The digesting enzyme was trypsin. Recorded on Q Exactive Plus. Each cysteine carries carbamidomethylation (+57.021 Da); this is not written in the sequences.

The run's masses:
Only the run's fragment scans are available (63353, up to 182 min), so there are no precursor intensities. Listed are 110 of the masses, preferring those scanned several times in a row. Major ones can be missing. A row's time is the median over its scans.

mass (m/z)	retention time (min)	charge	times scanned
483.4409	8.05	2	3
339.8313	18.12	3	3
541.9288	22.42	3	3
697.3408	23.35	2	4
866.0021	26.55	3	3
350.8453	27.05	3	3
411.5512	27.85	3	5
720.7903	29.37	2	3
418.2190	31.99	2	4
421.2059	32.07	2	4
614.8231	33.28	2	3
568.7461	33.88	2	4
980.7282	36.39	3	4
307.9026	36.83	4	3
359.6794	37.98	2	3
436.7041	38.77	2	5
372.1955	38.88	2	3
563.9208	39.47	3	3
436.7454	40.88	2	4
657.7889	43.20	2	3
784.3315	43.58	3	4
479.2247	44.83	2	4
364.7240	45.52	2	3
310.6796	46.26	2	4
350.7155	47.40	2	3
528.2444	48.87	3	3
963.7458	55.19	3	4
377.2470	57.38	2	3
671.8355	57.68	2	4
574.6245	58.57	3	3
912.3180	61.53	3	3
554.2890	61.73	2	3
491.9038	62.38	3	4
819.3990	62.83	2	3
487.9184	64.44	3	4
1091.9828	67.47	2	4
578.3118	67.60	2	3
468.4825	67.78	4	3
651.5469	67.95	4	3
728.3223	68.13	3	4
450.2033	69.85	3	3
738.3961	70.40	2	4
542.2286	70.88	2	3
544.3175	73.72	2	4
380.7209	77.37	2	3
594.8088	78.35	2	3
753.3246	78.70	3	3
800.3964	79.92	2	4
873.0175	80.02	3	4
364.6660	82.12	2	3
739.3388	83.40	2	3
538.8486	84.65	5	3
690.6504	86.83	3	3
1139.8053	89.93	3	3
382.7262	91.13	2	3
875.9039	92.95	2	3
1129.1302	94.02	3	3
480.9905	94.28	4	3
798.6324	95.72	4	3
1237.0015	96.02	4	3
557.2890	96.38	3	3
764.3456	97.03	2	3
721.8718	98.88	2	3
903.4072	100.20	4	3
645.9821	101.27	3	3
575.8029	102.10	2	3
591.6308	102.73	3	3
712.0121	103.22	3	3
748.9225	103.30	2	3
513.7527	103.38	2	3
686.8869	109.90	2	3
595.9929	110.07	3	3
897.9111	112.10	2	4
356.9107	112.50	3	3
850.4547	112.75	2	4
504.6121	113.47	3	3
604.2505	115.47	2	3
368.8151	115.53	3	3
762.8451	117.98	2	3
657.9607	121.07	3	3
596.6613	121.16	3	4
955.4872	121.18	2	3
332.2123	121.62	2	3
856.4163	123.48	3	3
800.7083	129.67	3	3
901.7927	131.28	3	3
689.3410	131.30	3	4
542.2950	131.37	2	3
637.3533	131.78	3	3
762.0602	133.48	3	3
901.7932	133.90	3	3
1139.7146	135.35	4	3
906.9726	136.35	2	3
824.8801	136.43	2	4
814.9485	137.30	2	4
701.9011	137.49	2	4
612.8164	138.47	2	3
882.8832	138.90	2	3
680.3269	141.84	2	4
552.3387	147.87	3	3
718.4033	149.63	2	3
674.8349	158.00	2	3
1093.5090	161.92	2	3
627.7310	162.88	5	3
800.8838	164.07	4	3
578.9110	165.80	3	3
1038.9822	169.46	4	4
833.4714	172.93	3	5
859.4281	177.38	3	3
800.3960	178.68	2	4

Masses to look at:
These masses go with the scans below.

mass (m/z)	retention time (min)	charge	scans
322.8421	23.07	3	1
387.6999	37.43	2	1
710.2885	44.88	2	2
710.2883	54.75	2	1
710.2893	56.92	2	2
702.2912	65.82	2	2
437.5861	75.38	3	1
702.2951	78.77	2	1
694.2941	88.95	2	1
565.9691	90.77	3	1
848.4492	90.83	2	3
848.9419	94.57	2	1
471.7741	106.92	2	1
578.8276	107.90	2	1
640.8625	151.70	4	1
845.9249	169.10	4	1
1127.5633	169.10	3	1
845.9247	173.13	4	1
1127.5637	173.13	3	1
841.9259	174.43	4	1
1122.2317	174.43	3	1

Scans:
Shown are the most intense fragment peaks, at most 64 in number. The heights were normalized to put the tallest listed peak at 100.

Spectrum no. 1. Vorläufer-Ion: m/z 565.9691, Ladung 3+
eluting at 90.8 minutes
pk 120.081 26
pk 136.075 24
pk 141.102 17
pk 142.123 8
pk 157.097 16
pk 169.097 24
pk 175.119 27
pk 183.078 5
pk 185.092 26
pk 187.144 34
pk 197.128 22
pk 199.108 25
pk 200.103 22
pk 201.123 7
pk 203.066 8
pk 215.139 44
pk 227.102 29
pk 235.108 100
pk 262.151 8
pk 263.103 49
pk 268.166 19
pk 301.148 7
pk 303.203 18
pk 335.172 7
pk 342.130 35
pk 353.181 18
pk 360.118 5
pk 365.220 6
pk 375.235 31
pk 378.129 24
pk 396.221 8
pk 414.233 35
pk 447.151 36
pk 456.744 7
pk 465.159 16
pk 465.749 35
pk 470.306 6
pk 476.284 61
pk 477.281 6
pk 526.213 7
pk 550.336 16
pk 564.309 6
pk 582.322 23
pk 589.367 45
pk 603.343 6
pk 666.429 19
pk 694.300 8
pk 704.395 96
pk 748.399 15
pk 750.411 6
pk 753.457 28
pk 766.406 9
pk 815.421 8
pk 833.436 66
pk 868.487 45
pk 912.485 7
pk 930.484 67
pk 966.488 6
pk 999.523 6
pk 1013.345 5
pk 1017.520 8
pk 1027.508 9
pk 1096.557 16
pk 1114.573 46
Marked peaks: 141.102 (internal PA-28); 157.097 (internal PS-28); 169.097 (internal PA); 175.119 (y1); 185.092 (internal PS); 187.144 (a2); 197.128 (b2-18); 199.108 (internal PE-28); 200.103 (internal AQ); 201.123 (internal LS); 215.139 (b2); 227.102 (internal PE); 262.151 (y2); 268.166 (b3-18); 301.148 (internal TAQ); 342.130 (internal PED); 353.181 (internal PAPS); 375.235 (y3); 396.221 (b4-18); 414.233 (b4); 456.744 (y8-18(2+)); 465.749 (y8(2+)); 476.284 (y4); 526.213 (internal PSPED); 564.309 (b6-18); 582.322 (b6); 589.367 (y5); 704.395 (y6); 748.399 (b8-18); 766.406 (b8); 815.421 (y7-18); 833.436 (y7); 912.485 (y8-18); 930.484 (y8); 1017.520 (y9); 1096.557 (y10-18); 1114.573 (y10)
Match: LTAQPAPSPEDLTLSR [very high]
Likely co-fragmented peptide: DFDSVPPVVR [z=2] - 263.103 (b2); 378.129 (b3); 465.159 (b4); 470.306 (y4); 666.429 (y6); 753.457 (y7); 868.487 (y8)

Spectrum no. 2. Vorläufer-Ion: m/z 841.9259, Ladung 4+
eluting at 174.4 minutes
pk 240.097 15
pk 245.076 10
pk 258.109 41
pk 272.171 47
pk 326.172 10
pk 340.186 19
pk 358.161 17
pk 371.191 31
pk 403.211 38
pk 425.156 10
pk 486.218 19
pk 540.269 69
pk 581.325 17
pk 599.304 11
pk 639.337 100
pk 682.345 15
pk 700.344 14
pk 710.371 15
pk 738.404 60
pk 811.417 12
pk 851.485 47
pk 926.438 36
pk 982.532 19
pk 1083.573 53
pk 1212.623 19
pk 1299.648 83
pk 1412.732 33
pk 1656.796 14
Marked peaks: 240.097 (internal EQ-18); 245.076 (internal DE); 258.109 (internal EQ); 272.171 (y2); 340.186 (internal PEL); 358.161 (internal LDE); 371.191 (internal QEL); 403.211 (y3); 486.218 (b4); 540.269 (y4); 581.325 (internal PELLQ); 599.304 (b5); 639.337 (y5); 682.345 (b6-18); 700.344 (b6); 710.371 (internal PELLQE); 738.404 (y6); 851.485 (y7); 926.438 (b8); 982.532 (y8); 1083.573 (y9); 1212.623 (y10); 1299.648 (y11); 1412.732 (y12); 1656.796 (y14)
Match: VEQELTPELLQEWLDELSETMLVVHMPR [very high]

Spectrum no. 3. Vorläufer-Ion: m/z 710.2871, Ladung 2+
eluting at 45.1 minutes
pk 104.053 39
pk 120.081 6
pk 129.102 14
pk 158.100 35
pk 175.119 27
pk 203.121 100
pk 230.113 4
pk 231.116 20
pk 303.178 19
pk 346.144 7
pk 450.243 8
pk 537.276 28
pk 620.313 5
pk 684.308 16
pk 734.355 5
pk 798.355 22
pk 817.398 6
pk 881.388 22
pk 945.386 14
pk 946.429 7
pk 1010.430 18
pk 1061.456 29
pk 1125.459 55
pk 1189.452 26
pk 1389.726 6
Marked peaks: 104.053 (imm M); 120.081 (imm F); 175.119 (y1); 203.121 (a2); 231.116 (b2); 303.178 (y2); 346.144 (b3); 450.243 (y3); 537.276 (y4); 620.313 (y5-64); 684.308 (y5); 734.355 (y6-64); 798.355 (y6); 881.388 (y7-64); 945.386 (y7); 1010.430 (y8-64); 1125.459 (y9-64); 1189.452 (y9)
Match: MVDEM[Oxidation]NM[Oxidation]SFQR [very high]

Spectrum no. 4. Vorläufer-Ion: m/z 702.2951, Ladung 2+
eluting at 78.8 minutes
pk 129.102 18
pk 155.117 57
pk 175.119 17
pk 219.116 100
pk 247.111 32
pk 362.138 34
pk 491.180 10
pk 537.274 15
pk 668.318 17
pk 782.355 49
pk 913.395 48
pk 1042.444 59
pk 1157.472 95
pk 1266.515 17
Compared with scan 3, this peptide measures about 15.98 Da lighter. The peaks in common include scan 3's y1 and y4. Shifted by that mass: scan 3's y5 to 668.318, y6 to 782.355.
Marked peaks: 175.119 (y1); 219.116 (a2); 247.111 (b2); 362.138 (b3); 491.180 (b4); 537.274 (y4); 668.318 (y5); 782.355 (y6); 913.395 (y7); 1042.444 (y8); 1157.472 (y9)
Match: M[Oxidation]VDEMNMSFQR [high]

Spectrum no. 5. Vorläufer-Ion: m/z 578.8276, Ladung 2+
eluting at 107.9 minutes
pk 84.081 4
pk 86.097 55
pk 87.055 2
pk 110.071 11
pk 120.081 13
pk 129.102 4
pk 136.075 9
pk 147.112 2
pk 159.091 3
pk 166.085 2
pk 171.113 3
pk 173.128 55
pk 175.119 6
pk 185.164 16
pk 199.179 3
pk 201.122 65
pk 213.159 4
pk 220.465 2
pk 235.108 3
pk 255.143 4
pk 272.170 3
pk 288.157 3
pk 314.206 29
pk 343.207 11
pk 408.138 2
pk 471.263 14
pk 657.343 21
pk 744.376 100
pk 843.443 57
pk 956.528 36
Marked peaks: 86.097 (imm L/I); 159.091 (imm W); 173.128 (a2); 175.119 (y1); 185.164 (internal LV-28); 201.122 (b2); 213.159 (internal LV); 255.143 (y2-17); 272.170 (y2); 314.206 (b3); 343.207 (y3); 471.263 (y4); 657.343 (y5); 744.376 (y6); 843.443 (y7); 956.528 (y8)
Match: SLLVSWQAPR [very high]

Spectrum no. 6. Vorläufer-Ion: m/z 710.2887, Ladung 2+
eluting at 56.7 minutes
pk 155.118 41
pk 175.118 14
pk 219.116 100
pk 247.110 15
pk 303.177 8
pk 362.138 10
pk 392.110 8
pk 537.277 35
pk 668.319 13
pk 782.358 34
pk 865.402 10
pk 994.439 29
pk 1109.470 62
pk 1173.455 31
The same precursor as scan 3, but 12 min later. A modification may sit on another residue here, which would move the fragments between the two sites. Shared peaks include scan 3's y1, y2 and y4.
Marked peaks: 175.118 (y1); 219.116 (a2); 247.110 (b2); 303.177 (y2); 362.138 (b3); 392.110 (internal DEM[Oxidation]); 537.277 (y4); 668.319 (y5); 782.358 (y6); 994.439 (y8-64); 1109.470 (y9-64); 1173.455 (y9)
Match: M[Oxidation]VDEM[Oxidation]NMSFQR [very high]

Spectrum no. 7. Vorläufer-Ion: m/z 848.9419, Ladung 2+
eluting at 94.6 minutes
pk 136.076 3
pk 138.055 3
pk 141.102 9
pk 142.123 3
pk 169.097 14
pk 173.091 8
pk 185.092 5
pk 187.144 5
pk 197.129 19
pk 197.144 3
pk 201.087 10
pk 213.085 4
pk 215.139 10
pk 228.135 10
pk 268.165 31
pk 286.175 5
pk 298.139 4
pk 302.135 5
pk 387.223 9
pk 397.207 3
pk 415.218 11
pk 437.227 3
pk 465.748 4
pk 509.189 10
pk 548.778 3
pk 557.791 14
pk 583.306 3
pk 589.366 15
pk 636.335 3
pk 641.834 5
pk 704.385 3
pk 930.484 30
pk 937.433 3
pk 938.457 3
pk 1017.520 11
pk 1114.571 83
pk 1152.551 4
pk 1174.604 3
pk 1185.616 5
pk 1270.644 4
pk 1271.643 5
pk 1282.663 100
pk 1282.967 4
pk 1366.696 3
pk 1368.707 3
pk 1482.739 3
Compared with scan 1, this peptide measures about 0.98 Da heavier. The peaks in common include scan 1's b2, y5, y6, y8, y8(2+), y9 and y10. Moved by the same mass: that scan's b4 to 415.218, b6 to 583.306.
Marked peaks: 141.102 (internal PA-28); 169.097 (internal PA); 173.091 (internal TA); 185.092 (internal PS); 187.144 (a2); 197.129 (b2-18); 201.087 (internal AQ[Deamidated]); 215.139 (b2); 268.165 (b3-18); 286.175 (b3); 298.139 (internal AQ[Deamidated]P); 302.135 (internal TAQ[Deamidated]); 387.223 (a4); 397.207 (b4-18); 415.218 (b4); 465.748 (y8(2+)); 548.778 (y10-18(2+)); 557.791 (y10(2+)); 583.306 (b6); 589.366 (y5); 641.834 (y12(2+)); 704.385 (y6); 930.484 (y8); 1017.520 (y9); 1114.571 (y10); 1185.616 (y11); 1282.663 (y12); 1482.739 (y14)
Match: LTAQ[Deamidated]PAPSPEDLTLSR [very high]

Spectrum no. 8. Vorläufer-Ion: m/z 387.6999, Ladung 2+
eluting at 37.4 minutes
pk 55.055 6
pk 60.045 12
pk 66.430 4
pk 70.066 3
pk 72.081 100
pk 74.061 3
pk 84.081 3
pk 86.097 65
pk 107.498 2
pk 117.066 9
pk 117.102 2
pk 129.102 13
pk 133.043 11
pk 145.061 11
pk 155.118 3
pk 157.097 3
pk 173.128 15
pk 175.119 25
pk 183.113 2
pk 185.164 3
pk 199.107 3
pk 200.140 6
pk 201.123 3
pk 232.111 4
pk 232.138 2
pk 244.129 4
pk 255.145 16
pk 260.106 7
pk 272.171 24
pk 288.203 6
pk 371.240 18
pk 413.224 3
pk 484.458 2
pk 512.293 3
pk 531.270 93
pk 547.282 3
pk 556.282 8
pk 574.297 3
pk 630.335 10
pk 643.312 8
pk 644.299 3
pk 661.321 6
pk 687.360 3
Marked peaks: 60.045 (a1); 70.066 (imm P); 72.081 (imm V); 117.066 (a2); 129.102 (internal GV-28); 133.043 (imm C(cam)); 145.061 (b2); 157.097 (internal GV); 175.119 (y1); 232.111 (internal VC-28); 244.129 (b3); 255.145 (y2-17); 260.106 (internal VC); 272.171 (y2); 371.240 (y3); 531.270 (y4); 630.335 (y5); 687.360 (y6)
Match: SGVCVPR [very high]

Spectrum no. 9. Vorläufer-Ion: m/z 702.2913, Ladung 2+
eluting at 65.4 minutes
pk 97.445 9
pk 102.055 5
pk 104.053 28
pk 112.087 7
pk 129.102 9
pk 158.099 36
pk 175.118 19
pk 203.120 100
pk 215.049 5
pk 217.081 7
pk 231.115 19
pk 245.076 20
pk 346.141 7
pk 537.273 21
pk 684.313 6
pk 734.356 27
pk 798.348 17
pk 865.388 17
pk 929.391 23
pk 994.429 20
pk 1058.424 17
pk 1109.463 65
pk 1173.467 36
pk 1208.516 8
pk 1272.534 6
Against scan 3, this peptide measures about 15.99 Da lighter. Recurring here: scan 3's b2, b3, y1, y4, y5 and y6. Moved by the same mass: that scan's y7 to 929.391, y9 to 1173.467.
Marked peaks: 102.055 (imm E); 104.053 (imm M); 112.087 (imm R-17); 175.118 (y1); 203.120 (a2); 217.081 (internal DE-28); 231.115 (b2); 245.076 (internal DE); 346.141 (b3); 537.273 (y4); 684.313 (y5); 734.356 (y6-64); 798.348 (y6); 929.391 (y7); 1058.424 (y8); 1109.463 (y9-64); 1173.467 (y9); 1272.534 (y10)
Match: MVDEMNM[Oxidation]SFQR [very high]

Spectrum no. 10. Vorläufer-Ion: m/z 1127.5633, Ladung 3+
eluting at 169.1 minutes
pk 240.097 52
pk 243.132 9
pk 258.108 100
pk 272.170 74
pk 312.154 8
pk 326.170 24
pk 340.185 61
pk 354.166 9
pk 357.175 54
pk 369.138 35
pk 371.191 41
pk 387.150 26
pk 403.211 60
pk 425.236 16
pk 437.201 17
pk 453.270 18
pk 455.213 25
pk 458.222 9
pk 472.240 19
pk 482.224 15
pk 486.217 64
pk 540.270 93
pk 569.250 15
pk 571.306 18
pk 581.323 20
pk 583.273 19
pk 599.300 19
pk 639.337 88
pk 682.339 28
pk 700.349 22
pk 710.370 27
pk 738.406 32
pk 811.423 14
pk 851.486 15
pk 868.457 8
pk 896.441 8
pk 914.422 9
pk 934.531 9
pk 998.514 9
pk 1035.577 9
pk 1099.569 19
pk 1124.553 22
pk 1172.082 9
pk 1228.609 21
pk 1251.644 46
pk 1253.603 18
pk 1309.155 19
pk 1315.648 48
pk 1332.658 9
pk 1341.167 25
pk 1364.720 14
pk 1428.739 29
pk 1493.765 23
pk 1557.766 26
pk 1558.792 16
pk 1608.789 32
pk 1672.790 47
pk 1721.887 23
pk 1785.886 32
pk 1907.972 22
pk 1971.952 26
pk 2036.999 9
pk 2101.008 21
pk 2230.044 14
Against scan 2, this peptide measures about 15.99 Da heavier. Recurring here: scan 2's b5, b6, y2, y3, y4, y5, y6 and y7. Moved by the same mass: that scan's y8 to 998.514, y9 to 1099.569, y10 to 1228.609, y11 to 1315.648, y12 to 1428.739.
Marked peaks: 240.097 (internal EQ-18); 243.132 (internal EL); 258.108 (internal EQ); 272.170 (y2); 340.185 (internal PEL); 357.175 (b3); 369.138 (internal EQE-18); 371.191 (internal QEL); 387.150 (internal EQE); 403.211 (y3); 453.270 (internal PELL); 458.222 (a4); 472.240 (internal QELT); 486.217 (b4); 540.270 (y4); 571.306 (a5); 581.323 (internal PELLQ); 599.300 (b5); 639.337 (y5); 682.339 (b6-18); 700.349 (b6); 710.370 (internal PELLQE); 738.406 (y6); 851.486 (y7); 934.531 (y8-64); 998.514 (y8); 1035.577 (y9-64); 1099.569 (y9); 1228.609 (y10); 1251.644 (y11-64); 1315.648 (y11); 1332.658 (y22-17(2+)); 1341.167 (y22(2+)); 1428.739 (y12); 1493.765 (y13-64); 1557.766 (y13); 1608.789 (y14-64); 1672.790 (y14); 1721.887 (y15-64); 1785.886 (y15); 1907.972 (y16-64); 1971.952 (y16); 2036.999 (y17-64); 2101.008 (y17)
Match: VEQELTPELLQEWLDELSETM[Oxidation]LVVHMPR [very high]

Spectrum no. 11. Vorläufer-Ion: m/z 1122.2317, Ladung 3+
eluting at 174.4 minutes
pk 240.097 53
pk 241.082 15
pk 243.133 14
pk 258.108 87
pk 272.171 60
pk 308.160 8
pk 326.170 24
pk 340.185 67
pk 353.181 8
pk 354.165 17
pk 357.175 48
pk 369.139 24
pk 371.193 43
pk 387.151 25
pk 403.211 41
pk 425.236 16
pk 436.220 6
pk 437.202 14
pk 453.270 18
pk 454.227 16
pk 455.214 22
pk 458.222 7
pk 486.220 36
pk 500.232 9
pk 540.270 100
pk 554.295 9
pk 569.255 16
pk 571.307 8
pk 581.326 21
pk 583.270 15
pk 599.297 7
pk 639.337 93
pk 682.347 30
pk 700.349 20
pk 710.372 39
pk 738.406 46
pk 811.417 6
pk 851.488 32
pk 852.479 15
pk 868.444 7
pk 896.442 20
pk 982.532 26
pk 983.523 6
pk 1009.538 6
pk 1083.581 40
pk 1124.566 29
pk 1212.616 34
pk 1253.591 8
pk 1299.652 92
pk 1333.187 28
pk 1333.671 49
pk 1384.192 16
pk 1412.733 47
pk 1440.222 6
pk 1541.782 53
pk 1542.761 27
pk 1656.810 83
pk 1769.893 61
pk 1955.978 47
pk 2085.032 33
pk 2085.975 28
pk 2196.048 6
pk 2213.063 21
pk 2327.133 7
The same neutral mass as scan 2, in a different charge state and at about the same time. Recurring here: scan 2's y6, y7, y8, y9, y10, y11, y12 and y14.
Marked peaks: 240.097 (internal EQ-18); 243.133 (internal EL); 258.108 (internal EQ); 272.171 (y2); 340.185 (internal PEL); 353.181 (internal QEL-18); 357.175 (b3); 369.139 (internal EQE-18); 371.193 (internal QEL); 387.151 (internal EQE); 403.211 (y3); 453.270 (internal PELL); 458.222 (a4); 486.220 (b4); 500.232 (internal EQEL); 540.270 (y4); 571.307 (a5); 581.326 (internal PELLQ); 599.297 (b5); 639.337 (y5); 682.347 (b6-18); 700.349 (b6); 710.372 (internal PELLQE); 738.406 (y6); 851.488 (y7); 982.532 (y8); 1083.581 (y9); 1212.616 (y10); 1299.652 (y11); 1333.187 (y22(2+)); 1412.733 (y12); 1440.222 (y24(2+)); 1541.782 (y13); 1656.810 (y14); 1769.893 (y15); 1955.978 (y16); 2085.032 (y17); 2196.048 (y18-17); 2213.063 (y18)
Match: VEQELTPELLQEWLDELSETMLVVHMPR [very high]

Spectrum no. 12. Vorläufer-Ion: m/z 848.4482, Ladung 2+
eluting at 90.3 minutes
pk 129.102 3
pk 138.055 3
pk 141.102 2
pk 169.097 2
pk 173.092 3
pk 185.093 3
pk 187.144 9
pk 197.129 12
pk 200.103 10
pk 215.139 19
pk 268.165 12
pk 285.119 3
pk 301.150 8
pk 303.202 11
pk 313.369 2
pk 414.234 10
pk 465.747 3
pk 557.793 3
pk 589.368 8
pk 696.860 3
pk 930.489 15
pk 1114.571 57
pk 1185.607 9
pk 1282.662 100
The same neutral mass as scan 1, at another charge and at about the same time. Recurring here: that scan's b2, b4, y5, y8, y8(2+) and y10.
Marked peaks: 141.102 (internal PA-28); 169.097 (internal PA); 173.092 (internal TA); 185.093 (internal PS); 187.144 (a2); 197.129 (b2-18); 200.103 (internal AQ); 215.139 (b2); 268.165 (b3-18); 301.150 (internal TAQ); 414.234 (b4); 465.747 (y8(2+)); 557.793 (y10(2+)); 589.368 (y5); 696.860 (y13-18(2+)); 930.489 (y8); 1114.571 (y10); 1185.607 (y11); 1282.662 (y12)
Match: LTAQPAPSPEDLTLSR [high]

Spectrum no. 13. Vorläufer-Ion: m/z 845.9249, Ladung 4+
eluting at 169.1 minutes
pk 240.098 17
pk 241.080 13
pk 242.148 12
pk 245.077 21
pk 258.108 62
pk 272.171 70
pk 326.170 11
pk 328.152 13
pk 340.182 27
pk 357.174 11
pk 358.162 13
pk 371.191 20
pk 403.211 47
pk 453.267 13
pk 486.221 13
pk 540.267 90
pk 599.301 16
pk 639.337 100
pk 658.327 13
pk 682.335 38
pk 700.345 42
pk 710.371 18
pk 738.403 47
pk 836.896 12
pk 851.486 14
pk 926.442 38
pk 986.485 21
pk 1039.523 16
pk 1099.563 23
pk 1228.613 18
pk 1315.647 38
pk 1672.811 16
The same neutral mass as scan 10, at another charge and at about the same time. Shared peaks include that scan's y4, y5, y6, y7, y9, y10, y11 and y14.
Marked peaks: 240.098 (internal EQ-18); 242.148 (internal LQ); 245.077 (internal DE); 258.108 (internal EQ); 272.171 (y2); 357.174 (b3); 358.162 (internal LDE); 371.191 (internal QEL); 403.211 (y3); 453.267 (internal PELL); 486.221 (b4); 540.267 (y4); 599.301 (b5); 639.337 (y5); 658.327 (y11(2+)); 682.335 (b6-18); 700.345 (b6); 710.371 (internal PELLQE); 738.403 (y6); 836.896 (y14(2+)); 851.486 (y7); 926.442 (b8); 986.485 (y16(2+)); 1039.523 (b9); 1099.563 (y9); 1228.613 (y10); 1315.647 (y11); 1672.811 (y14)
Match: VEQELTPELLQEWLDELSETM[Oxidation]LVVHMPR [very high]

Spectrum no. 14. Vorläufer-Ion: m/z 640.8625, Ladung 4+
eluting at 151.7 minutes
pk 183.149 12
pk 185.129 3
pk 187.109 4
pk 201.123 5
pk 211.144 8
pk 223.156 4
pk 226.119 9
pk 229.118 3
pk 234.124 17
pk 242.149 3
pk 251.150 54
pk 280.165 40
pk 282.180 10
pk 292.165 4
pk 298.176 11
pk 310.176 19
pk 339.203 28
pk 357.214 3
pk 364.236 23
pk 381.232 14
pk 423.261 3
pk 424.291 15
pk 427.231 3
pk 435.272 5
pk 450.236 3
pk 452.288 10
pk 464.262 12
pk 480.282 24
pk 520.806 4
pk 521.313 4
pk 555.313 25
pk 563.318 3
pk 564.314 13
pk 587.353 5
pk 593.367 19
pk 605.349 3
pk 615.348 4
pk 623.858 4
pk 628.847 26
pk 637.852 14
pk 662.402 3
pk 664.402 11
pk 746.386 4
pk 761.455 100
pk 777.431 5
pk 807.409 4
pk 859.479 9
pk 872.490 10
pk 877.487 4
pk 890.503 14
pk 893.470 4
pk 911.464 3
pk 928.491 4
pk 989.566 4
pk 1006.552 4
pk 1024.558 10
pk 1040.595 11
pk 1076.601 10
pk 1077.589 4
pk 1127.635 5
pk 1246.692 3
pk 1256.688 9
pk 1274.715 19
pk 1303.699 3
Marked peaks: 183.149 (internal PL-28); 185.129 (internal LA); 187.109 (internal SV); 201.123 (internal LS); 211.144 (internal PL); 223.156 (a2); 229.118 (internal VE); 242.149 (internal QL); 251.150 (b2); 280.165 (internal PLS-18); 282.180 (internal PAL); 292.165 (y2-18); 298.176 (internal PLS); 310.176 (y2); 339.203 (internal PALG); 364.236 (b3); 381.232 (y7(2+)); 423.261 (y3); 435.272 (b4); 452.288 (internal PALGI); 464.262 (b9(2+)); 480.282 (y4); 520.806 (b10(2+)); 521.313 (b10(2+) iso1); 555.313 (b11-18(2+)); 564.314 (b11(2+)); 593.367 (y5); 615.348 (internal PALGIY); 628.847 (b12-18(2+)); 637.852 (b12(2+)); 662.402 (b7); 664.402 (y6); 761.455 (y7); 777.431 (b15-18(2+)); 872.490 (y8-18); 890.503 (y8); 989.566 (y9); 1006.552 (y18(2+)); 1040.595 (b10); 1076.601 (y10); 1127.635 (b11); 1256.688 (b12-18); 1274.715 (b12)
Match: IHLAGGLHQLSFPLSVEPALGIYK [very high]

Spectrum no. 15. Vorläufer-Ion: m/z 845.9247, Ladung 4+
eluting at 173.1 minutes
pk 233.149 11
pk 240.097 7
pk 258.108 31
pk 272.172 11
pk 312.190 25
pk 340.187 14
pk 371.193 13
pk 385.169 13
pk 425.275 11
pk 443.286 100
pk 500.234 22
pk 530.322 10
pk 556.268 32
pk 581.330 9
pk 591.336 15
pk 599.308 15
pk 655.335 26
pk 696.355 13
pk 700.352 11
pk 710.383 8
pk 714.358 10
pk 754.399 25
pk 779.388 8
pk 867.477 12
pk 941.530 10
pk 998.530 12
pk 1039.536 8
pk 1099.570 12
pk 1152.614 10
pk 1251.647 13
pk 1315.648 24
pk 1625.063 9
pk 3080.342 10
The same precursor as scan 13, but 4 min later. A modification may sit on another residue here, which would move the fragments between the two sites. Shared peaks include scan 13's b5, b6, b9, y2, y9 and y11.
Marked peaks: 272.172 (y2); 312.190 (internal LTP); 340.187 (internal PEL); 371.193 (internal QEL); 500.234 (internal EQEL); 556.268 (y4); 581.330 (internal PELLQ); 591.336 (y5-64); 599.308 (b5); 655.335 (y5); 700.352 (b6); 754.399 (y6); 779.388 (y13(2+)); 867.477 (y7); 998.530 (y8); 1039.536 (b9); 1099.570 (y9); 1152.614 (b10); 1251.647 (y11-64); 1315.648 (y11)
Match: VEQELTPELLQEWLDELSETMLVVHM[Oxidation]PR [high]

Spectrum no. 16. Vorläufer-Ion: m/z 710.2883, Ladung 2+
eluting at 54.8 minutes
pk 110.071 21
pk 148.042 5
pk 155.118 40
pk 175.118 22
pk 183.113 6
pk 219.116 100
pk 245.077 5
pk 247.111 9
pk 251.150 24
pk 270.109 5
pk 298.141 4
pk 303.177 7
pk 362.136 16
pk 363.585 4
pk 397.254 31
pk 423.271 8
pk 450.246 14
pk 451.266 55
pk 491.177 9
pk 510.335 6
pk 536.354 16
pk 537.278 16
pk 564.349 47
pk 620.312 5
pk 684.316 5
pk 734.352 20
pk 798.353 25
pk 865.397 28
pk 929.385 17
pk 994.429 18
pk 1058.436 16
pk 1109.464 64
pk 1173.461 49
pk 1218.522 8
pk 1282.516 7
The same precursor as scan 6, but 2 min earlier. A modification may sit on another residue here, which would move the fragments between the two sites. The peaks in common include scan 6's b2, b3, y1, y2, y4 and y9.
Marked peaks: 175.118 (y1); 183.113 (b2-64); 219.116 (a2); 245.077 (internal DE); 247.111 (b2); 298.141 (b3-64); 303.177 (y2); 362.136 (b3); 450.246 (y3); 491.177 (b4); 537.278 (y4); 620.312 (y5-64); 684.316 (y5); 734.352 (y6-64); 798.353 (y6); 865.397 (y7-64); 929.385 (y7); 1058.436 (y8); 1109.464 (y9-64); 1173.461 (y9)
Match: M[Oxidation]VDEMNM[Oxidation]SFQR [very high]

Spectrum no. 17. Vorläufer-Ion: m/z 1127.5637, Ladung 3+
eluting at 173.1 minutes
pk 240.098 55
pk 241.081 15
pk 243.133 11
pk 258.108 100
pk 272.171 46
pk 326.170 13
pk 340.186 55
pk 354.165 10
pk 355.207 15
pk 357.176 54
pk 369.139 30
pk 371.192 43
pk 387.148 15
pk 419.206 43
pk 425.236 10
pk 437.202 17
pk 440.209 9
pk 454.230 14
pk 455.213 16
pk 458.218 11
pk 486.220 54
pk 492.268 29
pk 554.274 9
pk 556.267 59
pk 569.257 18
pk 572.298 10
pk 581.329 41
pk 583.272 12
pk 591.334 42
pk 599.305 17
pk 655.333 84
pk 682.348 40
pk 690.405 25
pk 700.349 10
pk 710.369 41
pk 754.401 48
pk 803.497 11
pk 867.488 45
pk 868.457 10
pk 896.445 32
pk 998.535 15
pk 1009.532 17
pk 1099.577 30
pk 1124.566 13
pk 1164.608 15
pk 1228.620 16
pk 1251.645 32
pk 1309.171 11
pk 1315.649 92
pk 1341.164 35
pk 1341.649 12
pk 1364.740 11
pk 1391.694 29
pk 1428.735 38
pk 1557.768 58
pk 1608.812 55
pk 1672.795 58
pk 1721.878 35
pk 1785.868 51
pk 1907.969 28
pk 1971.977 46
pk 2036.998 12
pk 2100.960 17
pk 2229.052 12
Same neutral mass as scan 15, at another charge and at about the same time. The peaks in common include scan 15's y2, y4, y5, y6, y7, y8, y9 and y11.
Marked peaks: 240.098 (internal EQ-18); 243.133 (internal EL); 258.108 (internal EQ); 272.171 (y2); 340.186 (internal PEL); 355.207 (y3-64); 357.176 (b3); 369.139 (internal EQE-18); 371.192 (internal QEL); 387.148 (internal EQE); 419.206 (y3); 486.220 (b4); 492.268 (y4-64); 556.267 (y4); 581.329 (internal PELLQ); 591.334 (y5-64); 599.305 (b5); 655.333 (y5); 682.348 (b6-18); 690.405 (y6-64); 700.349 (b6); 710.369 (internal PELLQE); 754.401 (y6); 867.488 (y7); 998.535 (y8); 1099.577 (y9); 1228.620 (y10); 1251.645 (y11-64); 1309.171 (y22-64(2+)); 1315.649 (y11); 1341.164 (y22(2+)); 1364.740 (y12-64); 1391.694 (y23(2+)); 1428.735 (y12); 1557.768 (y13); 1608.812 (y14-64); 1672.795 (y14); 1721.878 (y15-64); 1785.868 (y15); 1907.969 (y16-64); 1971.977 (y16); 2036.998 (y17-64); 2229.052 (y18)
Match: VEQELTPELLQEWLDELSETMLVVHM[Oxidation]PR [very high]

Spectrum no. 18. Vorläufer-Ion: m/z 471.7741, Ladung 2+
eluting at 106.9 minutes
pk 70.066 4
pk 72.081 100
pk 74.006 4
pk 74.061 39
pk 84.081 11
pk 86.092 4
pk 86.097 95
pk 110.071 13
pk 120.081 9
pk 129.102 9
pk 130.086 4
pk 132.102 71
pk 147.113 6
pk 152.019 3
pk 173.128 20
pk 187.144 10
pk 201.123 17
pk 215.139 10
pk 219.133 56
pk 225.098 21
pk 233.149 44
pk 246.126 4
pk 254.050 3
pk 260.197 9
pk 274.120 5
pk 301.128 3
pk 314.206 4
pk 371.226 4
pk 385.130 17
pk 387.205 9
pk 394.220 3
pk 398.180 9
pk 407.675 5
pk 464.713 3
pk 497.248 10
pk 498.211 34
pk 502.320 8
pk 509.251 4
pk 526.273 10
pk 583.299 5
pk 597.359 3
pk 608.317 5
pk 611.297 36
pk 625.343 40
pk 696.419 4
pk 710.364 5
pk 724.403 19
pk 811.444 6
Marked peaks: 70.066 (imm P); 72.081 (imm V); 84.081 (imm K-17); 86.097 (imm L/I); 132.102 (y1); 201.123 (y2-18); 219.133 (y2); 301.128 (internal WN); 394.220 (b3-18); 398.180 (internal PWN); 497.248 (internal PWNV); 509.251 (b4-17); 526.273 (b4); 608.317 (b5-17); 625.343 (b5); 696.419 (a6); 724.403 (b6); 811.444 (b7)
Match: KPWNVVSL [high]

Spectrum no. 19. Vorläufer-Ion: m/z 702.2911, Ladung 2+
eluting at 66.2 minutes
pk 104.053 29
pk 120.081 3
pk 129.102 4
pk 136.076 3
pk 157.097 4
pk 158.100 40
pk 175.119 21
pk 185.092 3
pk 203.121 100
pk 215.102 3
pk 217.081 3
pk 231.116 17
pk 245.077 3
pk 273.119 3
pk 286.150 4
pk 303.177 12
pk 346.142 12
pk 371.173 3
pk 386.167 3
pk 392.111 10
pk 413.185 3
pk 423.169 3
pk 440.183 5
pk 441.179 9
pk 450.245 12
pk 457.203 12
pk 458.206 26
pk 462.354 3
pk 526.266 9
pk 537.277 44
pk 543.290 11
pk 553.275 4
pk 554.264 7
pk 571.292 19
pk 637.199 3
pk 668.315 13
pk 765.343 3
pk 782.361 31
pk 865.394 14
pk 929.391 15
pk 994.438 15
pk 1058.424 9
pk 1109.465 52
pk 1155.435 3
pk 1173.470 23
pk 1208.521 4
Same precursor as scan 9. A modification may sit on another residue here, which would move the fragments between the two sites. Shared peaks include that scan's b2, b3, y1, y4, y7 and y9.
Marked peaks: 104.053 (imm M); 120.081 (imm F); 175.119 (y1); 203.121 (a2); 215.102 (internal VD); 217.081 (internal DE-28); 231.116 (b2); 245.077 (internal DE); 286.150 (y2-17); 303.177 (y2); 346.142 (b3); 392.111 (internal DEM[Oxidation]); 450.245 (y3); 537.277 (y4); 668.315 (y5); 782.361 (y6); 865.394 (y7-64); 929.391 (y7); 994.438 (y8-64); 1109.465 (y9-64); 1173.470 (y9)
Match: MVDEM[Oxidation]NMSFQR [very high]

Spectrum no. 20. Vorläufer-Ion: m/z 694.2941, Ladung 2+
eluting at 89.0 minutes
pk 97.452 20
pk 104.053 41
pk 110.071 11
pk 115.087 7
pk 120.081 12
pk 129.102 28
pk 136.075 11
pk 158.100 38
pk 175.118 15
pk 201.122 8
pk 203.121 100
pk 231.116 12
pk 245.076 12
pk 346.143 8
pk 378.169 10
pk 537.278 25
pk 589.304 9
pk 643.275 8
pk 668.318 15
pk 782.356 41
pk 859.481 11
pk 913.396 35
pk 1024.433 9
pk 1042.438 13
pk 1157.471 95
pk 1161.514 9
Relative to scan 19, the neutral mass is about 15.99 Da lighter. Recurring here: that scan's b2, b3, y1, y4, y5 and y6. Shifted by that mass: that scan's y7 to 913.396, y9 to 1157.471.
Marked peaks: 104.053 (imm M); 120.081 (imm F); 175.118 (y1); 203.121 (a2); 231.116 (b2); 245.076 (internal DE); 346.143 (b3); 537.278 (y4); 668.318 (y5); 782.356 (y6); 913.396 (y7); 1024.433 (y8-18); 1042.438 (y8); 1157.471 (y9)
Match: MVDEMNMSFQR [very high]

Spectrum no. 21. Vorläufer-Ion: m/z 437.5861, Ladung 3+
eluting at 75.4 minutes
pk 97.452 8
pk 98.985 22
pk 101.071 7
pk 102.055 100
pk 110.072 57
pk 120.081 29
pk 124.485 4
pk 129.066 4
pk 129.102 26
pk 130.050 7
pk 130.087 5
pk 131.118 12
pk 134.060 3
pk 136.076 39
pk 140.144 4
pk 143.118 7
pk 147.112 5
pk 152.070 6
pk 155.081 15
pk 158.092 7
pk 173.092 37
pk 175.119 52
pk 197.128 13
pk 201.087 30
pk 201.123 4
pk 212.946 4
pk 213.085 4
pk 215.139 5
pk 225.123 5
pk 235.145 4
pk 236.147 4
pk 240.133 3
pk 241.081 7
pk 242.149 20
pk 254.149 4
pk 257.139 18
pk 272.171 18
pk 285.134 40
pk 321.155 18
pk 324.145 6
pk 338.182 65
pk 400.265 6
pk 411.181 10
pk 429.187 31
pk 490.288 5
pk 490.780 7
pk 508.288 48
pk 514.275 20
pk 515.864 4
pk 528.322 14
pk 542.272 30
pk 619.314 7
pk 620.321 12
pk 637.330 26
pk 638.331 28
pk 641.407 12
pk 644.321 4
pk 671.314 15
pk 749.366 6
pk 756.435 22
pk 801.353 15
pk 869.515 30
Marked peaks: 101.071 (imm Q); 102.055 (imm E); 158.092 (y1-17); 173.092 (a2); 175.119 (y1); 201.087 (b2); 272.171 (y2); 400.265 (y3); 490.288 (y8-18(2+)); 490.780 (y8-17(2+)); 528.322 (y4); 641.407 (y5); 756.435 (y6); 869.515 (y7)
Match: AELQLDLQKPR [very high]

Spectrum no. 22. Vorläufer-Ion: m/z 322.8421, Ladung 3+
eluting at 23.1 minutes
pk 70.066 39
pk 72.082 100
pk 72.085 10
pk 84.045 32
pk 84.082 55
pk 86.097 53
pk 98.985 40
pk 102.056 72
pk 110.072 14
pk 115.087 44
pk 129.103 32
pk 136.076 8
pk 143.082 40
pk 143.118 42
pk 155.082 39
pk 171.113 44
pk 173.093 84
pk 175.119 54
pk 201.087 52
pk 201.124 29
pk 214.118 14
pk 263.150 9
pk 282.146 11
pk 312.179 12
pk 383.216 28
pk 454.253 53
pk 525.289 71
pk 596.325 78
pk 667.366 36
Marked peaks: 72.082 (imm V); 84.045 (imm E-18); 102.056 (imm E); 110.072 (imm H); 115.087 (internal AA-28); 143.082 (internal AA); 143.118 (internal VA-28); 171.113 (internal VA); 173.093 (a2); 175.119 (y1); 201.087 (b2); 214.118 (internal AAA); 263.150 (y5(2+)); 282.146 (b3-18); 312.179 (y2); 383.216 (y3); 454.253 (y4); 525.289 (y5); 596.325 (y6); 667.366 (y7)
Match: AEVAAAAAHR [very high]

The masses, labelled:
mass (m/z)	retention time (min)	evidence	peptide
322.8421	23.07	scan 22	AEVAAAAAHR
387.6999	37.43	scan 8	SGVCVPR
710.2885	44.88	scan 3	MVDEM[Oxidation]NM[Oxidation]SFQR
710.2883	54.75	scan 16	M[Oxidation]VDEMNM[Oxidation]SFQR
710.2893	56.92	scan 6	M[Oxidation]VDEM[Oxidation]NMSFQR
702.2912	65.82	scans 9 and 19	MVDEM[Oxidation]NMSFQR
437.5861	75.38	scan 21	AELQLDLQKPR
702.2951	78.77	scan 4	M[Oxidation]VDEMNMSFQR
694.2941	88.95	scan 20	MVDEMNMSFQR
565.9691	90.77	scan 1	LTAQPAPSPEDLTLSR
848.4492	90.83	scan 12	LTAQPAPSPEDLTLSR
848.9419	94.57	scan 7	LTAQ[Deamidated]PAPSPEDLTLSR
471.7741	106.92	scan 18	KPWNVVSL
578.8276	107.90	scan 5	SLLVSWQAPR
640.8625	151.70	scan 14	IHLAGGLHQLSFPLSVEPALGIYK
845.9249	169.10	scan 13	VEQELTPELLQEWLDELSETM[Oxidation]LVVHMPR
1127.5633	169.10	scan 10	VEQELTPELLQEWLDELSETM[Oxidation]LVVHMPR
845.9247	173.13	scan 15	VEQELTPELLQEWLDELSETMLVVHM[Oxidation]PR
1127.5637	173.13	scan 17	VEQELTPELLQEWLDELSETMLVVHM[Oxidation]PR
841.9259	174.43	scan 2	VEQELTPELLQEWLDELSETMLVVHMPR
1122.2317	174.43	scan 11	VEQELTPELLQEWLDELSETMLVVHMPR